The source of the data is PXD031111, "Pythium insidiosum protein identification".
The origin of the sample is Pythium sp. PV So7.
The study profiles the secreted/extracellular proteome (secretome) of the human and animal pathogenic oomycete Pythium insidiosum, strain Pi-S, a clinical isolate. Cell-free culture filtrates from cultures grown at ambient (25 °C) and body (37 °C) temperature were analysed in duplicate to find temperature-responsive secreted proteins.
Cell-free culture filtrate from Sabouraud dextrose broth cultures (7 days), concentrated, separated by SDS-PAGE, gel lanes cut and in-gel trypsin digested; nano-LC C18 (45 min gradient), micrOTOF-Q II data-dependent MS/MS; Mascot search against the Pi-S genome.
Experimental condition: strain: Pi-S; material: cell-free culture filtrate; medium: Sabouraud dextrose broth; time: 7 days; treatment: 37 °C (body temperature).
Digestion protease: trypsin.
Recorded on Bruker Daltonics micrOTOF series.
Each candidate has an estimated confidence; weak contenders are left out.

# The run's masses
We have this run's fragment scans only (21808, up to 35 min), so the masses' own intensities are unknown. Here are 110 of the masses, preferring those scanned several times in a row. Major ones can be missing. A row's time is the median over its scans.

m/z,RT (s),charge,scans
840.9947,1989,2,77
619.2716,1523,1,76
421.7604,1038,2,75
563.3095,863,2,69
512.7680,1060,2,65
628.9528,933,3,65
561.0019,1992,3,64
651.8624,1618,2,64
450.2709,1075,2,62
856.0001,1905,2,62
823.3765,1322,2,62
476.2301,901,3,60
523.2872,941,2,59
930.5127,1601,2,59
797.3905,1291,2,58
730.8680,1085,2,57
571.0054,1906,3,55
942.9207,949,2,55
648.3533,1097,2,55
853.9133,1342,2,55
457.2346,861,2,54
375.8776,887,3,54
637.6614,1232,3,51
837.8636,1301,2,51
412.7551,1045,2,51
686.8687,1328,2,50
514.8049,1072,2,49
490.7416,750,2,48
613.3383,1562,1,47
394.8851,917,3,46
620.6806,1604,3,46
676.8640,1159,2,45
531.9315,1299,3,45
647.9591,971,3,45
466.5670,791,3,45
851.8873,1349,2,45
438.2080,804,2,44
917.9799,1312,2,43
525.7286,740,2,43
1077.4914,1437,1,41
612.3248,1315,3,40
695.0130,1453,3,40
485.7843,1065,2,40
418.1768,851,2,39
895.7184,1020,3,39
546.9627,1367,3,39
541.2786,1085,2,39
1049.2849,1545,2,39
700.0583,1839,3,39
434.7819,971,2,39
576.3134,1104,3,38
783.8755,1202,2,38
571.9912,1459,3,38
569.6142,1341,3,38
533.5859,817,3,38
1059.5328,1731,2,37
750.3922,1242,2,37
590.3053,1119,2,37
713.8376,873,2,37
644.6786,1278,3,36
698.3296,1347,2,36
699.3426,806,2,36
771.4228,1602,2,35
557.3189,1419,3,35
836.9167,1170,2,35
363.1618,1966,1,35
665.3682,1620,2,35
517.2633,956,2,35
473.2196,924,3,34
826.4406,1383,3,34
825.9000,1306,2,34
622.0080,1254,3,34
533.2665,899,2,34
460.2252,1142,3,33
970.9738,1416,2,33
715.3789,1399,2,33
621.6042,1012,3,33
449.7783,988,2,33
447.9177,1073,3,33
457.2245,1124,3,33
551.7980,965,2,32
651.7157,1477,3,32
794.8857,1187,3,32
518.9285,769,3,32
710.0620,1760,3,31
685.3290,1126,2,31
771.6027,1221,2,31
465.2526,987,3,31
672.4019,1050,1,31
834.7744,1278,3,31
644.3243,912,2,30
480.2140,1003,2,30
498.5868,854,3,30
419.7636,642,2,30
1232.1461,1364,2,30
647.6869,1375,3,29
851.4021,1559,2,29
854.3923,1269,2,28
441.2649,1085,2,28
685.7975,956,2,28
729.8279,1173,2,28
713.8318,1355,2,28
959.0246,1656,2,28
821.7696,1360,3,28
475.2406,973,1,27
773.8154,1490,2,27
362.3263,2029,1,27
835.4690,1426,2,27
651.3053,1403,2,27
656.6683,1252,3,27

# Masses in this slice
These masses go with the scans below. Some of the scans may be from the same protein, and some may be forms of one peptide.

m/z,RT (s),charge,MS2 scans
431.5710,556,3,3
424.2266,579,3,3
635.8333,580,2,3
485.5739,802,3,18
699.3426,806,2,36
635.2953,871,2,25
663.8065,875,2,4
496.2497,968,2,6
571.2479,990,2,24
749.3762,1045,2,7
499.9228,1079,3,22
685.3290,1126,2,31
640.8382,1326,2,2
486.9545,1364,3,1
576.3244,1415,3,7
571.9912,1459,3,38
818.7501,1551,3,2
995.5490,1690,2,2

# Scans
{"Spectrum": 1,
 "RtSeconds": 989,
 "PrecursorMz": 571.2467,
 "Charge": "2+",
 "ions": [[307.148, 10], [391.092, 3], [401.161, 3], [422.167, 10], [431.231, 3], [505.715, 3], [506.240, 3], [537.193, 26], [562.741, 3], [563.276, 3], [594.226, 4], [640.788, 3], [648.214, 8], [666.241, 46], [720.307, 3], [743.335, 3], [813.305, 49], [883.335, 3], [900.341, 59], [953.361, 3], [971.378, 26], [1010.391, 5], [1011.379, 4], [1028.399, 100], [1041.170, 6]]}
Annotated peaks: {"307.148": "y(2)", "422.167": "y(3)", "537.193": "y(4)", "666.241": "y(5)", "813.305": "y(6)", "900.341": "y(7)", "971.378": "y(8)", "1028.399": "y(9)", "720.307": "b(7)", "953.361": "y(8)-H2O", "1010.391": "y(9)-H2O", "1011.379": "y(9)-NH3", "562.741": "precursor-NH3++", "391.092": "DDC(+57.02) internal"}
Candidate peptides:
  LGASFEDDC(+57.02)K - very strong, 99%
From: Elicitin (P43SY_003511, A0AAD5LSZ2, Pythium insidiosum)

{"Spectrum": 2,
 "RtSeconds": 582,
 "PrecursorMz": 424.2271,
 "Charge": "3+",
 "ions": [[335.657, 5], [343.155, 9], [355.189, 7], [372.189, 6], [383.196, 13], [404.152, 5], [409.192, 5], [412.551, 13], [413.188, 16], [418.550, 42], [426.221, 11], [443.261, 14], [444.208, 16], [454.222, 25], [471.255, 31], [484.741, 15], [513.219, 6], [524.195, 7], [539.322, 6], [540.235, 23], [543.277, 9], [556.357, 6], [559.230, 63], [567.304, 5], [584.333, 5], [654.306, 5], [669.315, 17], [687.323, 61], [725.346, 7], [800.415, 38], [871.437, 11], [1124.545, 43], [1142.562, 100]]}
Annotated peaks: {"444.208": "y(3)", "559.230": "y(4)", "687.323": "y(5)", "800.415": "y(6)", "871.437": "y(7)", "543.277": "y(9)++", "1142.562": "y(10)", "471.255": "b(5)", "584.333": "b(6)", "1124.545": "b(10)", "669.315": "y(5)-H2O", "335.657": "y(5)-NH3++", "383.196": "b(4)-NH3", "454.222": "b(5)-NH3", "567.304": "b(6)-NH3", "443.261": "a(5)", "418.550": "precursor-NH3+++"}
Candidate peptides:
  KGDVAIKDC(+57.02)HK - very strong, 99%
From: Mucin-like protein (P43SY_003952, A0AAD5LU42, Pythium insidiosum)

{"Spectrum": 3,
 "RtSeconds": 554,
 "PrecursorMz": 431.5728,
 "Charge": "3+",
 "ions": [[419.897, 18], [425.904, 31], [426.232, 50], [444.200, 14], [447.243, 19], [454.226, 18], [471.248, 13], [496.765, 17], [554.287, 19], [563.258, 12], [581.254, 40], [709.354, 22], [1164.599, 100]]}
Annotated peaks: {"444.200": "y(3)", "581.254": "y(4)", "709.354": "y(5)", "447.243": "y(7)++", "554.287": "y(9)++", "1164.599": "y(10)", "471.248": "b(5)", "454.226": "b(5)-NH3"}
Candidate peptides:
  KGDVAIKHC(+57.02)HK - very strong, 99%
From: a variant or close relative of Mucin-like protein (P43SY_003952, A0AAD5LU42, Pythium insidiosum)

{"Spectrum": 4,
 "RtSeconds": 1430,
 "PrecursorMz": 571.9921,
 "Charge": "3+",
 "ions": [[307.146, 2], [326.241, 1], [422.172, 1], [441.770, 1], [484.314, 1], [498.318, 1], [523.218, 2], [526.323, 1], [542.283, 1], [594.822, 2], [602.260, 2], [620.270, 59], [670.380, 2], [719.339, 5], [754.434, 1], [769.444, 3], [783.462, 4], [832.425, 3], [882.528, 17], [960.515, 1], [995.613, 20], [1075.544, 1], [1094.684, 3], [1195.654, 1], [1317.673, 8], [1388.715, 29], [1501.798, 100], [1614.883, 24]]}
Annotated peaks: no assignments
Candidate peptides: none found

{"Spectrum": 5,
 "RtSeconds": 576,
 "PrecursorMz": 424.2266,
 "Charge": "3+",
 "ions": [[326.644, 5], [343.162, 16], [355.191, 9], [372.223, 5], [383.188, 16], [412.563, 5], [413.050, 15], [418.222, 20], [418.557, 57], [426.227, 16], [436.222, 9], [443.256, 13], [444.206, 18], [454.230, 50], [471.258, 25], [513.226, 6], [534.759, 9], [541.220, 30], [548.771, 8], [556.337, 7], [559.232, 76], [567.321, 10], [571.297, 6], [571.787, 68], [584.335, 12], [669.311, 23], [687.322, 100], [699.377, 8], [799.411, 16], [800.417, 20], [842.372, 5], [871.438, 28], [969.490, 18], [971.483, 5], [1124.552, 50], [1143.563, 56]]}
The same precursor as scan 2 and at about the same time. The peaks in common include scan 2's b(5), b(6), b(10), y(3), y(4), y(5), y(6) and y(7).
Annotated peaks: {"444.206": "y(3)", "559.232": "y(4)", "687.322": "y(5)", "800.417": "y(6)", "871.438": "y(7)", "436.222": "y(7)++", "571.787": "y(10)++", "471.258": "b(5)", "584.335": "b(6)", "1124.552": "b(10)", "541.220": "y(4)-H2O", "669.311": "y(5)-H2O", "534.759": "y(9)-NH3++", "383.188": "b(4)-NH3", "454.230": "b(5)-NH3", "567.321": "b(6)-NH3", "969.490": "b(9)-H2O", "418.222": "precursor-H2O+++", "418.557": "precursor-NH3+++", "343.162": "GDVA internal"}
Candidate peptides:
  KGDVAIKDC(+57.02)HK - very strong, 99%
From: Mucin-like protein (P43SY_003952, A0AAD5LU42, Pythium insidiosum)

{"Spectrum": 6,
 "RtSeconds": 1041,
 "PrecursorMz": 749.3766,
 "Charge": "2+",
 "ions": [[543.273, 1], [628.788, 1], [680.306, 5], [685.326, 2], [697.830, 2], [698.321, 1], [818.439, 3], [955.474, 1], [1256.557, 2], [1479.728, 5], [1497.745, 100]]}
Annotated peaks: no assignments
Candidate peptides: no peptide assigned

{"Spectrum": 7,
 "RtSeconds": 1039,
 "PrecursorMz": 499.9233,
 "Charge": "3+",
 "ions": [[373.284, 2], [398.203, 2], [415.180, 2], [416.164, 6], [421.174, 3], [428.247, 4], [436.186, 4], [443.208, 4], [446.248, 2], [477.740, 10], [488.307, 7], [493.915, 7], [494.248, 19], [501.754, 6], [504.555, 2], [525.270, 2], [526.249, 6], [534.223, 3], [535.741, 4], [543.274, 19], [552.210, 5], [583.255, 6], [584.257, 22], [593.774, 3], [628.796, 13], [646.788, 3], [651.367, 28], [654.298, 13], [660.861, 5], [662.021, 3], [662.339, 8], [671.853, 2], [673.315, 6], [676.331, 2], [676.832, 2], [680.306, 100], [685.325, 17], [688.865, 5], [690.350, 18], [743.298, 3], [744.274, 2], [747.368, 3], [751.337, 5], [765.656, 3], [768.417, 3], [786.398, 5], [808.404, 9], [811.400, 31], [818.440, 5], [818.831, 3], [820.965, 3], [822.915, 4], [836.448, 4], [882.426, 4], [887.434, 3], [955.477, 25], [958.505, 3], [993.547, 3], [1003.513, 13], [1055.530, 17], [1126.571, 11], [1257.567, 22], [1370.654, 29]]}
Annotated peaks: no assignments
Candidate peptides: no reliable match

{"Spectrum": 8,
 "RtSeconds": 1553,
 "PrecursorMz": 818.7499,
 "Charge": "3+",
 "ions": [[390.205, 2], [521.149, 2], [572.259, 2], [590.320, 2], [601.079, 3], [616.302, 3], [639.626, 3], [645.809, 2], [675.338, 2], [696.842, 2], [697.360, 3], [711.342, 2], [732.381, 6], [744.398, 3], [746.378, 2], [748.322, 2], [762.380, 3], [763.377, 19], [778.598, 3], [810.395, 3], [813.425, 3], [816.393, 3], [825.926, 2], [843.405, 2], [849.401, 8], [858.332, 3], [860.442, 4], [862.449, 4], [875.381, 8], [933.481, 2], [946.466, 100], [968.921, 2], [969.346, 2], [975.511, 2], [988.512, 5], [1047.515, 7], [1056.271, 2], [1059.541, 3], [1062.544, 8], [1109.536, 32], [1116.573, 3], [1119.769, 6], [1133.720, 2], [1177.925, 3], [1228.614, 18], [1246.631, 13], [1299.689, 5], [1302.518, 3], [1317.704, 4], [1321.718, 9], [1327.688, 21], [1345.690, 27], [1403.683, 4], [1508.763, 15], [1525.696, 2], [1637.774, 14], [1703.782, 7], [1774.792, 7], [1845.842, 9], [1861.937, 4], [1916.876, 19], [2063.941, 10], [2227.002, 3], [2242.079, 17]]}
Annotated peaks: {"675.338": "y(5)", "762.380": "y(6)", "849.401": "y(7)", "946.466": "y(8)", "1109.536": "y(9)", "696.842": "y(12)++", "2242.079": "y(19)", "975.511": "b(8)", "1062.544": "b(9)", "1246.631": "b(11)", "1345.690": "b(12)", "1508.763": "b(13)", "1228.614": "b(11)-H2O", "1327.688": "b(12)-H2O", "1317.704": "a(12)"}
Candidate peptides:
  IVFAPHFYSPSVYPSSYFFAK - strong, 90%
From: Glycoside hydrolase family 5 domain-containing protein (P43SY_007086, A0AAD5Q9S7, Pythium insidiosum)

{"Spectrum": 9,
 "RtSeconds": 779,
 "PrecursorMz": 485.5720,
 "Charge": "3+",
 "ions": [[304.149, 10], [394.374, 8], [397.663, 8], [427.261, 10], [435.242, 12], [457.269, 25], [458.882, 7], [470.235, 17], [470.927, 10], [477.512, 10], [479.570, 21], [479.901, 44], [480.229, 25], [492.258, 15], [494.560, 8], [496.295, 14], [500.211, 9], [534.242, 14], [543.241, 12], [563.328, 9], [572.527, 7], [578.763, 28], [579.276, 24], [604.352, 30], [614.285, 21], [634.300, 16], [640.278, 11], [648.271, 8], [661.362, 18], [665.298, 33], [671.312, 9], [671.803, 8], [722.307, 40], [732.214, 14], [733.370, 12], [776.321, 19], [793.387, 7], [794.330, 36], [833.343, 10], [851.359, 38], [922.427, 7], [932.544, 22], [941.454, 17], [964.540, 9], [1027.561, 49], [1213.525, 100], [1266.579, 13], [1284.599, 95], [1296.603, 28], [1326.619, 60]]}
Annotated peaks: {"435.242": "y(3)", "304.149": "y(4)++", "722.307": "y(5)", "851.359": "y(6)", "543.241": "y(8)++", "578.763": "y(9)++", "1213.525": "y(10)", "1326.619": "y(11)", "457.269": "b(5)", "604.352": "b(6)", "833.343": "y(6)-H2O", "479.570": "precursor-H2O+++", "479.901": "precursor-NH3+++"}
Candidate peptides:
  KLGASFEDD(+57.02)C(+57.02)KK - very weak, 25%
  KLGASFE(+57.02)DDC(+57.02)KK - very weak, 20%
  KLGASFEDDC(+57.02)K(+57.02)K - very weak, 15%
  (+57.02)-KLGASFEDDC(+57.02)KK - very weak, 5%
  other - very weak, 35%
Too few site-determining ions to place the modification firmly.
From: Elicitin (P43SY_003511, A0AAD5LSZ2, Pythium insidiosum), if the peptide is right

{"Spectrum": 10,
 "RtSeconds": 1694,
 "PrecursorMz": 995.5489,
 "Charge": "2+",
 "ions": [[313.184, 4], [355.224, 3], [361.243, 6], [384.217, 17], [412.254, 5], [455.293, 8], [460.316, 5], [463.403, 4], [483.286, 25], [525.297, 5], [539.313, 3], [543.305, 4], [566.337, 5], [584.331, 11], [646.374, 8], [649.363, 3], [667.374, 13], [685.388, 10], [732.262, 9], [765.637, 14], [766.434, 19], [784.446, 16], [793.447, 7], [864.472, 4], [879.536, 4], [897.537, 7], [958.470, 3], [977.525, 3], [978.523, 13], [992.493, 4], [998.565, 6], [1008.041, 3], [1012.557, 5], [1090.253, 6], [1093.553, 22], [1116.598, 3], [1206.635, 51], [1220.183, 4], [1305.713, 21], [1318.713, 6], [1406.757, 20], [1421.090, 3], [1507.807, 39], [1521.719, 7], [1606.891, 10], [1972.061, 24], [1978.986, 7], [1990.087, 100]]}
Annotated peaks: {"361.243": "y(3)", "460.316": "y(4)", "646.374": "y(6)", "793.447": "y(7)", "864.472": "y(8)", "978.523": "y(9)", "1093.553": "y(10)", "1206.635": "y(11)", "1305.713": "y(12)", "1406.757": "y(13)", "1507.807": "y(14)", "1606.891": "y(15)", "313.184": "b(3)", "384.217": "b(4)", "483.286": "b(5)", "584.331": "b(6)", "685.388": "b(7)", "784.446": "b(8)", "897.537": "b(9)", "1012.557": "b(10)", "566.337": "b(6)-H2O", "667.374": "b(7)-H2O", "766.434": "b(8)-H2O", "879.536": "b(9)-H2O", "455.293": "a(5)", "1990.087": "precursor"}
Candidate peptides:
  LQAAVTTVLDNAFGEVLTK - very strong, 99%
From: Glycoside hydrolase family 5 domain-containing protein (P43SY_007086, A0AAD5Q9S7, Pythium insidiosum)

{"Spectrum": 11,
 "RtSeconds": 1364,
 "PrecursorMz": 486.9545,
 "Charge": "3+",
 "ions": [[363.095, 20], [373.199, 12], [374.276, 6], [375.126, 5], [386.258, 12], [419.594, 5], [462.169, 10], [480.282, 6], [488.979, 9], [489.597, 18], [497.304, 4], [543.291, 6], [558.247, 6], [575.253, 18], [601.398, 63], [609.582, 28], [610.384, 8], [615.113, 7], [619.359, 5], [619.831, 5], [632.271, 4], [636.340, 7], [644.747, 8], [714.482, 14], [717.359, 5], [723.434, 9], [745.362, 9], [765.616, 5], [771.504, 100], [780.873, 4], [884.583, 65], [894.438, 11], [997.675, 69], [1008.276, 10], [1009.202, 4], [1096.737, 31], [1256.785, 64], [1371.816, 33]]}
Annotated peaks: {"374.276": "y(3)", "601.398": "y(5)", "1096.737": "y(10)", "1256.785": "y(11)", "419.594": "y(11)+++", "1371.816": "y(12)", "363.095": "b(3)"}
Candidate peptides:
  SDC(+57.02)LLLGVLNVKK - weak, 40%
  other - weak, 60%
From: Elicitin (P43SY_003512, A0AAD5L9D0, Pythium insidiosum), if the peptide is right

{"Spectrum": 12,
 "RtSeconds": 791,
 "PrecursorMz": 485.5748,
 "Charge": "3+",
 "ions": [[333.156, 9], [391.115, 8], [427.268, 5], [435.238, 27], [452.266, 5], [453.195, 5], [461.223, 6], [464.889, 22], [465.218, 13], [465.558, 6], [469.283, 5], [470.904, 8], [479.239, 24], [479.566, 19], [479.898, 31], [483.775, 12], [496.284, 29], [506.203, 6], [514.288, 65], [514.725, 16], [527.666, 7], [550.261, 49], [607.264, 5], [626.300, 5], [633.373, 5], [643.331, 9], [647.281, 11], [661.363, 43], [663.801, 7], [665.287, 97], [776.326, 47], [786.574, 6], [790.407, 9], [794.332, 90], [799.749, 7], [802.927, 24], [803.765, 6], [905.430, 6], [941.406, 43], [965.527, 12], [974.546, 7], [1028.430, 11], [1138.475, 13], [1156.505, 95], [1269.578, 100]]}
Annotated peaks: {"435.238": "y(3)", "550.261": "y(4)", "665.287": "y(5)", "333.156": "y(5)++", "794.332": "y(6)", "941.406": "y(7)", "1028.430": "y(8)", "514.725": "y(8)++", "1156.505": "y(10)", "1269.578": "y(11)", "427.268": "b(4)", "661.363": "b(6)", "790.407": "b(7)", "905.430": "b(8)", "647.281": "y(5)-H2O", "776.326": "y(6)-H2O", "506.203": "y(8)-NH3++", "1138.475": "y(10)-H2O", "496.284": "b(5)-H2O", "633.373": "a(6)", "479.566": "precursor-H2O+++", "479.898": "precursor-NH3+++"}
Candidate peptides:
  (+57.02)-KLGASFEDDC(+57.02)KK - moderate, 70%
  other - very weak, 30%
From: Elicitin (P43SY_003511, A0AAD5LSZ2, Pythium insidiosum), if the peptide is right

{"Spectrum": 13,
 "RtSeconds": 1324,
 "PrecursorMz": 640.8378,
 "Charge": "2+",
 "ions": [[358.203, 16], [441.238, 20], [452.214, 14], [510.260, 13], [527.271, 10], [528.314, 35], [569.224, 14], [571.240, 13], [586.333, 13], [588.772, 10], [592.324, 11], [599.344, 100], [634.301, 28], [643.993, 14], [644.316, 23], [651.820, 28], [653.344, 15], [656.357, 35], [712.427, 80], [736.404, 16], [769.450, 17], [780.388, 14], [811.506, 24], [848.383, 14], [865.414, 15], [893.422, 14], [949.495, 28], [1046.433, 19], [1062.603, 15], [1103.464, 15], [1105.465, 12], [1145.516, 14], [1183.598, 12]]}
Annotated peaks: {"358.203": "y(3)", "528.314": "y(5)", "599.344": "y(6)", "712.427": "y(7)", "1183.598": "y(11)", "569.224": "b(5)"}
Candidate peptides:
  PPDC(+57.02)VIAGLNPK - very strong, 99%
From: Elicitin (P43SY_003511, A0AAD5LSZ2, Pythium insidiosum)

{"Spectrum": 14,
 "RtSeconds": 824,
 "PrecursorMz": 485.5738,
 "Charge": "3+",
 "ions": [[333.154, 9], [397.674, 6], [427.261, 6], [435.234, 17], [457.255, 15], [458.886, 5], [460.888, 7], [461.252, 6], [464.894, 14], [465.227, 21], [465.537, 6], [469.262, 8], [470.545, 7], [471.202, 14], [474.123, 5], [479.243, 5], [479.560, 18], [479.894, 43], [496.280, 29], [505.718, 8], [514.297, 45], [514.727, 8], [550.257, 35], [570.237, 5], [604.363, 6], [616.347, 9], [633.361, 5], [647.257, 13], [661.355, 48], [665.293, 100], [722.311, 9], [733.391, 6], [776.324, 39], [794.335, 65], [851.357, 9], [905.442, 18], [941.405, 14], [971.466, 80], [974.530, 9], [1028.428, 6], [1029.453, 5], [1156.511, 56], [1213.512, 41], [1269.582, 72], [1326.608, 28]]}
Annotated peaks: {"435.234": "y(3)", "550.257": "y(4)", "665.293": "y(5)", "333.154": "y(5)++", "794.335": "y(6)", "397.674": "y(6)++", "941.405": "y(7)", "471.202": "y(7)++", "1028.428": "y(8)", "514.727": "y(8)++", "1156.511": "y(10)", "1269.582": "y(11)", "427.261": "b(4)", "514.297": "b(5)", "661.355": "b(6)", "905.442": "b(8)", "776.324": "y(6)-H2O", "505.718": "y(8)-H2O++", "570.237": "y(10)-NH3++", "496.280": "b(5)-H2O", "479.560": "precursor-H2O+++", "479.894": "precursor-NH3+++"}
Candidate peptides:
  (+57.02)-KLGASFEDDC(+57.02)KK - moderate, 70%
  other - very weak, 30%
From: Elicitin (P43SY_003511, A0AAD5LSZ2, Pythium insidiosum), if the peptide is right

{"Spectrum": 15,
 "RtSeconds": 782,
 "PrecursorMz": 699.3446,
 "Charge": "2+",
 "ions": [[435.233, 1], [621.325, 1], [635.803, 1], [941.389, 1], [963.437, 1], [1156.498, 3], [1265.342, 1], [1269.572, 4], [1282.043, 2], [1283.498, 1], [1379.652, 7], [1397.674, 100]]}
Annotated peaks: {"435.233": "y(3)", "941.389": "y(7)", "1156.498": "y(10)", "1269.572": "y(11)", "963.437": "b(9)", "1397.674": "precursor"}
Candidate peptides:
  KLGASFEDDC(+57.02)KK - strong, 90%
From: Elicitin (P43SY_003511, A0AAD5LSZ2, Pythium insidiosum)

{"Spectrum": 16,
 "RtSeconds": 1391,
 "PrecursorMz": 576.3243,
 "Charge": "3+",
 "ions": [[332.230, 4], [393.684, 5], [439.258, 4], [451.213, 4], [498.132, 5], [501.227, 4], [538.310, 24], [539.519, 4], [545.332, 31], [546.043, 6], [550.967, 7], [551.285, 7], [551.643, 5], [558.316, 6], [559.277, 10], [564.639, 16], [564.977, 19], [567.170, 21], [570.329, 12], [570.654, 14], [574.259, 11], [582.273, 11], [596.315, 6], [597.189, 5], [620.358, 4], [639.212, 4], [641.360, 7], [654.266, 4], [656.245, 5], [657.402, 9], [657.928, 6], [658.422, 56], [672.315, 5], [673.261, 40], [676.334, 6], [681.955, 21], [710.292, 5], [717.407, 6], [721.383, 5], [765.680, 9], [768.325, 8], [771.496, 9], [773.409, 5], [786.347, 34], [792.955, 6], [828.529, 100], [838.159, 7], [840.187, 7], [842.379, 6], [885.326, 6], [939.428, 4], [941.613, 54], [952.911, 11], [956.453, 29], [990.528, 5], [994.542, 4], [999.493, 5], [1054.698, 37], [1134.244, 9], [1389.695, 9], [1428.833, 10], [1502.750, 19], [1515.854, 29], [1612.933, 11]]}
Annotated peaks: {"332.230": "y(2)", "545.332": "y(4)", "658.422": "y(5)", "657.402": "y(11)++", "1428.833": "y(12)", "1515.854": "y(13)", "1612.933": "y(14)", "538.310": "y(14)+++", "570.329": "precursor-H2O+++", "570.654": "precursor-NH3+++"}
Candidate peptides:
  NPSDC(+57.02)LLLGVLNVK(+57.02)K - moderate, 70%
  NPSDC(+57.02)LLLGVLNVKK(+57.02) - very weak, 5%
  other - very weak, 25%
Too few site-determining ions to place the modification firmly.
From: Elicitin (P43SY_003512, A0AAD5L9D0, Pythium insidiosum), if the peptide is right

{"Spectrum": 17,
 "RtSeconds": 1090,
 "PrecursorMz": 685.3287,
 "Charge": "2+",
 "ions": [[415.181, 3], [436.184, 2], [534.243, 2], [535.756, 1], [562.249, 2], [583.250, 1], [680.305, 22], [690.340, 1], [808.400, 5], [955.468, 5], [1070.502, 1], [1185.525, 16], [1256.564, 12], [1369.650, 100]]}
Annotated peaks: no assignments
Candidate peptides: unidentified

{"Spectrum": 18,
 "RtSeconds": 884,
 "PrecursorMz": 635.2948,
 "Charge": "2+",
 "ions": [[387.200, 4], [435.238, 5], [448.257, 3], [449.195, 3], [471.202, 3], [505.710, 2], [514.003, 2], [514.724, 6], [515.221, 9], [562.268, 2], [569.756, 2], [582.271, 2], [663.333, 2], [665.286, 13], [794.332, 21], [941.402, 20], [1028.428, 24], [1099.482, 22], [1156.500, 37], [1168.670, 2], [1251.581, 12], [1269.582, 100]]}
Compared with scan 1, this peptide measures about 128.10 Da heavier. Moved by the same mass: that scan's y(2) to 435.238 (y(3) here), y(4) to 665.286 (y(5) here), y(5) to 794.332 (y(6) here), y(6) to 941.402 (y(7) here), y(7) to 1028.428 (y(8) here).
Annotated peaks: {"435.238": "y(3)", "665.286": "y(5)", "794.332": "y(6)", "941.402": "y(7)", "471.202": "y(7)++", "1028.428": "y(8)", "514.724": "y(8)++", "1099.482": "y(9)", "1156.500": "y(10)", "505.710": "y(8)-H2O++", "569.756": "y(10)-H2O++", "1269.582": "precursor"}
Candidate peptides:
  LGASFEDDC(+57.02)KK - very strong, 99%
From: Elicitin (P43SY_003511, A0AAD5LSZ2, Pythium insidiosum)

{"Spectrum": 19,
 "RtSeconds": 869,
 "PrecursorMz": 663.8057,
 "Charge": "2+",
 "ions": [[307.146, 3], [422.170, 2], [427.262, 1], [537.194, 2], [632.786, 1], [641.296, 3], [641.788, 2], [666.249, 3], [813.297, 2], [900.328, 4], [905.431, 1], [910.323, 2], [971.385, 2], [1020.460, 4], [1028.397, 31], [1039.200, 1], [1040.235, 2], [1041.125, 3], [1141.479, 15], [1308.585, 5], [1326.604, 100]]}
Against scan 1, the neutral mass is about 185.12 Da heavier. Shared peaks include scan 1's y(2), y(3), y(4), y(5), y(6), y(7), y(8) and y(9). Moved by the same mass: scan 1's b(7) to 905.431 (b(8) here).
Annotated peaks: {"307.146": "y(2)", "422.170": "y(3)", "537.194": "y(4)", "666.249": "y(5)", "813.297": "y(6)", "900.328": "y(7)", "971.385": "y(8)", "1028.397": "y(9)", "1141.479": "y(10)", "427.262": "b(4)", "905.431": "b(8)", "1020.460": "b(9)", "1326.604": "precursor"}
Candidate peptides:
  (+57.02)-KLGASFEDDC(+57.02)K - strong, 85%
  other - very weak, 15%
From: Elicitin (P43SY_003511, A0AAD5LSZ2, Pythium insidiosum)

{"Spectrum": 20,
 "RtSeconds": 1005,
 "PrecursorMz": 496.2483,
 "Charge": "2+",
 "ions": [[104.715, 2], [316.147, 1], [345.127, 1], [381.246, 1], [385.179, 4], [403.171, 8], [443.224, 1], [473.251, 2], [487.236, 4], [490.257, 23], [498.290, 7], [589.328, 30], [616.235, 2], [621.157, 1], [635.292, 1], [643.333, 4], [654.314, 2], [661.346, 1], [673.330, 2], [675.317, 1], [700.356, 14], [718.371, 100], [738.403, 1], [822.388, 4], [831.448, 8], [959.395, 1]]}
Annotated peaks: {"490.257": "y(4)", "589.328": "y(5)", "718.371": "y(6)", "831.448": "y(7)", "403.171": "b(3)", "700.356": "y(6)-H2O", "487.236": "precursor-H2O++", "316.147": "EVS internal"}
Candidate peptides:
  C(+57.02)IEVSVER - very strong, 99%
From: Mucin-like protein (P43SY_003952, A0AAD5LU42, Pythium insidiosum)

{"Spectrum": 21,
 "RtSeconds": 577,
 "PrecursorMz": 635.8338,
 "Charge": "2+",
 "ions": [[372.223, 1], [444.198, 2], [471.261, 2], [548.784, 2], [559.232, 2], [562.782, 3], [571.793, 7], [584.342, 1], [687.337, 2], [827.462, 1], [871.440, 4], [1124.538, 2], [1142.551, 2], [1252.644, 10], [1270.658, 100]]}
The same neutral mass as scan 5, in a different charge state and at about the same time. The peaks in common include that scan's b(5), b(6), b(10), y(3), y(4), y(5), y(7) and y(10)++.
Annotated peaks: {"444.198": "y(3)", "559.232": "y(4)", "687.337": "y(5)", "871.440": "y(7)", "1142.551": "y(10)", "571.793": "y(10)++", "471.261": "b(5)", "584.342": "b(6)", "827.462": "b(8)", "1124.538": "b(10)", "562.782": "b(10)++", "1270.658": "precursor"}
Candidate peptides:
  KGDVAIKDC(+57.02)HK - very strong, 99%
From: Mucin-like protein (P43SY_003952, A0AAD5LU42, Pythium insidiosum)

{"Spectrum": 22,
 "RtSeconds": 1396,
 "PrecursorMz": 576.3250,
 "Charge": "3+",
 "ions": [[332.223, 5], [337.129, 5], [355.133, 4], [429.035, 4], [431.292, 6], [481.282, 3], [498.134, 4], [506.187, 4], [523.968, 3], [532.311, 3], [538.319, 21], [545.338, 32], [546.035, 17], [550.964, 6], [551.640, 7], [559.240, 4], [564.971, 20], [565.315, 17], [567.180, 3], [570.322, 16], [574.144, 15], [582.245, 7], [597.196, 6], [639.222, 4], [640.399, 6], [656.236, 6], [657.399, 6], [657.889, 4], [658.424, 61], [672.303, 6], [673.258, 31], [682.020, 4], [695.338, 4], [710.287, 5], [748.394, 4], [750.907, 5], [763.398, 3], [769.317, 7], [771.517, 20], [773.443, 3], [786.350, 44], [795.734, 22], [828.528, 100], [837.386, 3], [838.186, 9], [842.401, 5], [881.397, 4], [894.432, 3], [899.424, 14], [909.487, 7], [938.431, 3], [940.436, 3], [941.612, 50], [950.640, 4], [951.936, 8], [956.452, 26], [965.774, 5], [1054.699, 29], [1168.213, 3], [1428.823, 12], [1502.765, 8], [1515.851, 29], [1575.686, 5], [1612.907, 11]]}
Annotated peaks: {"332.223": "y(2)", "431.292": "y(3)", "545.338": "y(4)", "658.424": "y(5)", "657.399": "y(11)++", "1428.823": "y(12)", "1515.851": "y(13)", "1612.907": "y(14)", "570.322": "precursor-H2O+++"}
Candidate peptides:
  NPSDC(+57.02)LLLGVLNVK(+57.02)K - moderate, 70%
  NPSDC(+57.02)LLLGVLNVKK(+57.02) - very weak, 5%
  other - very weak, 25%
Too few site-determining ions to place the modification firmly.
From: Elicitin (P43SY_003512, A0AAD5L9D0, Pythium insidiosum), if the peptide is right

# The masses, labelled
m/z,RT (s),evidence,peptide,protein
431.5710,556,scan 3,KGDVAIKHC(+57.02)HK,a variant or close relative of Mucin-like protein (A0AAD5LU42)
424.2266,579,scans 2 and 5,KGDVAIKDC(+57.02)HK,Mucin-like protein (A0AAD5LU42)
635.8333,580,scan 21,KGDVAIKDC(+57.02)HK,Mucin-like protein (A0AAD5LU42)
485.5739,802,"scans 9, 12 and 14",(+57.02)-KLGASFEDDC(+57.02)KK (uncertain),"Elicitin (A0AAD5LSZ2), if the peptide is right"
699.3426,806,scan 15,KLGASFEDDC(+57.02)KK,Elicitin (A0AAD5LSZ2)
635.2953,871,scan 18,LGASFEDDC(+57.02)KK,Elicitin (A0AAD5LSZ2)
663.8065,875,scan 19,(+57.02)-KLGASFEDDC(+57.02)K,Elicitin (A0AAD5LSZ2)
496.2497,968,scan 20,C(+57.02)IEVSVER,Mucin-like protein (A0AAD5LU42)
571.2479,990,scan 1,LGASFEDDC(+57.02)K,Elicitin (A0AAD5LSZ2)
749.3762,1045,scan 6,unassigned,-
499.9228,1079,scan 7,unassigned,-
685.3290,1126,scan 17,unassigned,-
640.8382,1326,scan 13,PPDC(+57.02)VIAGLNPK,Elicitin (A0AAD5LSZ2)
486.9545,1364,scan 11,SDC(+57.02)LLLGVLNVKK (only a guess),"Elicitin (A0AAD5L9D0), if the peptide is right"
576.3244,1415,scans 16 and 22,NPSDC(+57.02)LLLGVLNVK(+57.02)K (uncertain),"Elicitin (A0AAD5L9D0), if the peptide is right"
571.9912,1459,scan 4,unassigned,-
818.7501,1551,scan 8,IVFAPHFYSPSVYPSSYFFAK,Glycoside hydrolase family 5 domain-containing protein (A0AAD5Q9S7)
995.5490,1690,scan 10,LQAAVTTVLDNAFGEVLTK,Glycoside hydrolase family 5 domain-containing protein (A0AAD5Q9S7)

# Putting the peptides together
- Scans 1, 13, 15, 18 and 19: 5 peptides of Elicitin (P43SY_003511, A0AAD5LSZ2, Pythium insidiosum). These scans cover residues 85-108 of its 162 residues. Scans 9, 12 and 14 may belong here too.
- Scans 2, 3, 5, 20 and 21: 3 peptides of Mucin-like protein (P43SY_003952, A0AAD5LU42, Pythium insidiosum) or of its close relatives.
- Scans 8 and 10: 2 peptides of Glycoside hydrolase family 5 domain-containing protein (P43SY_007086, A0AAD5Q9S7, Pythium insidiosum). These scans cover residues 404-424 and 448-466 of its 606 residues.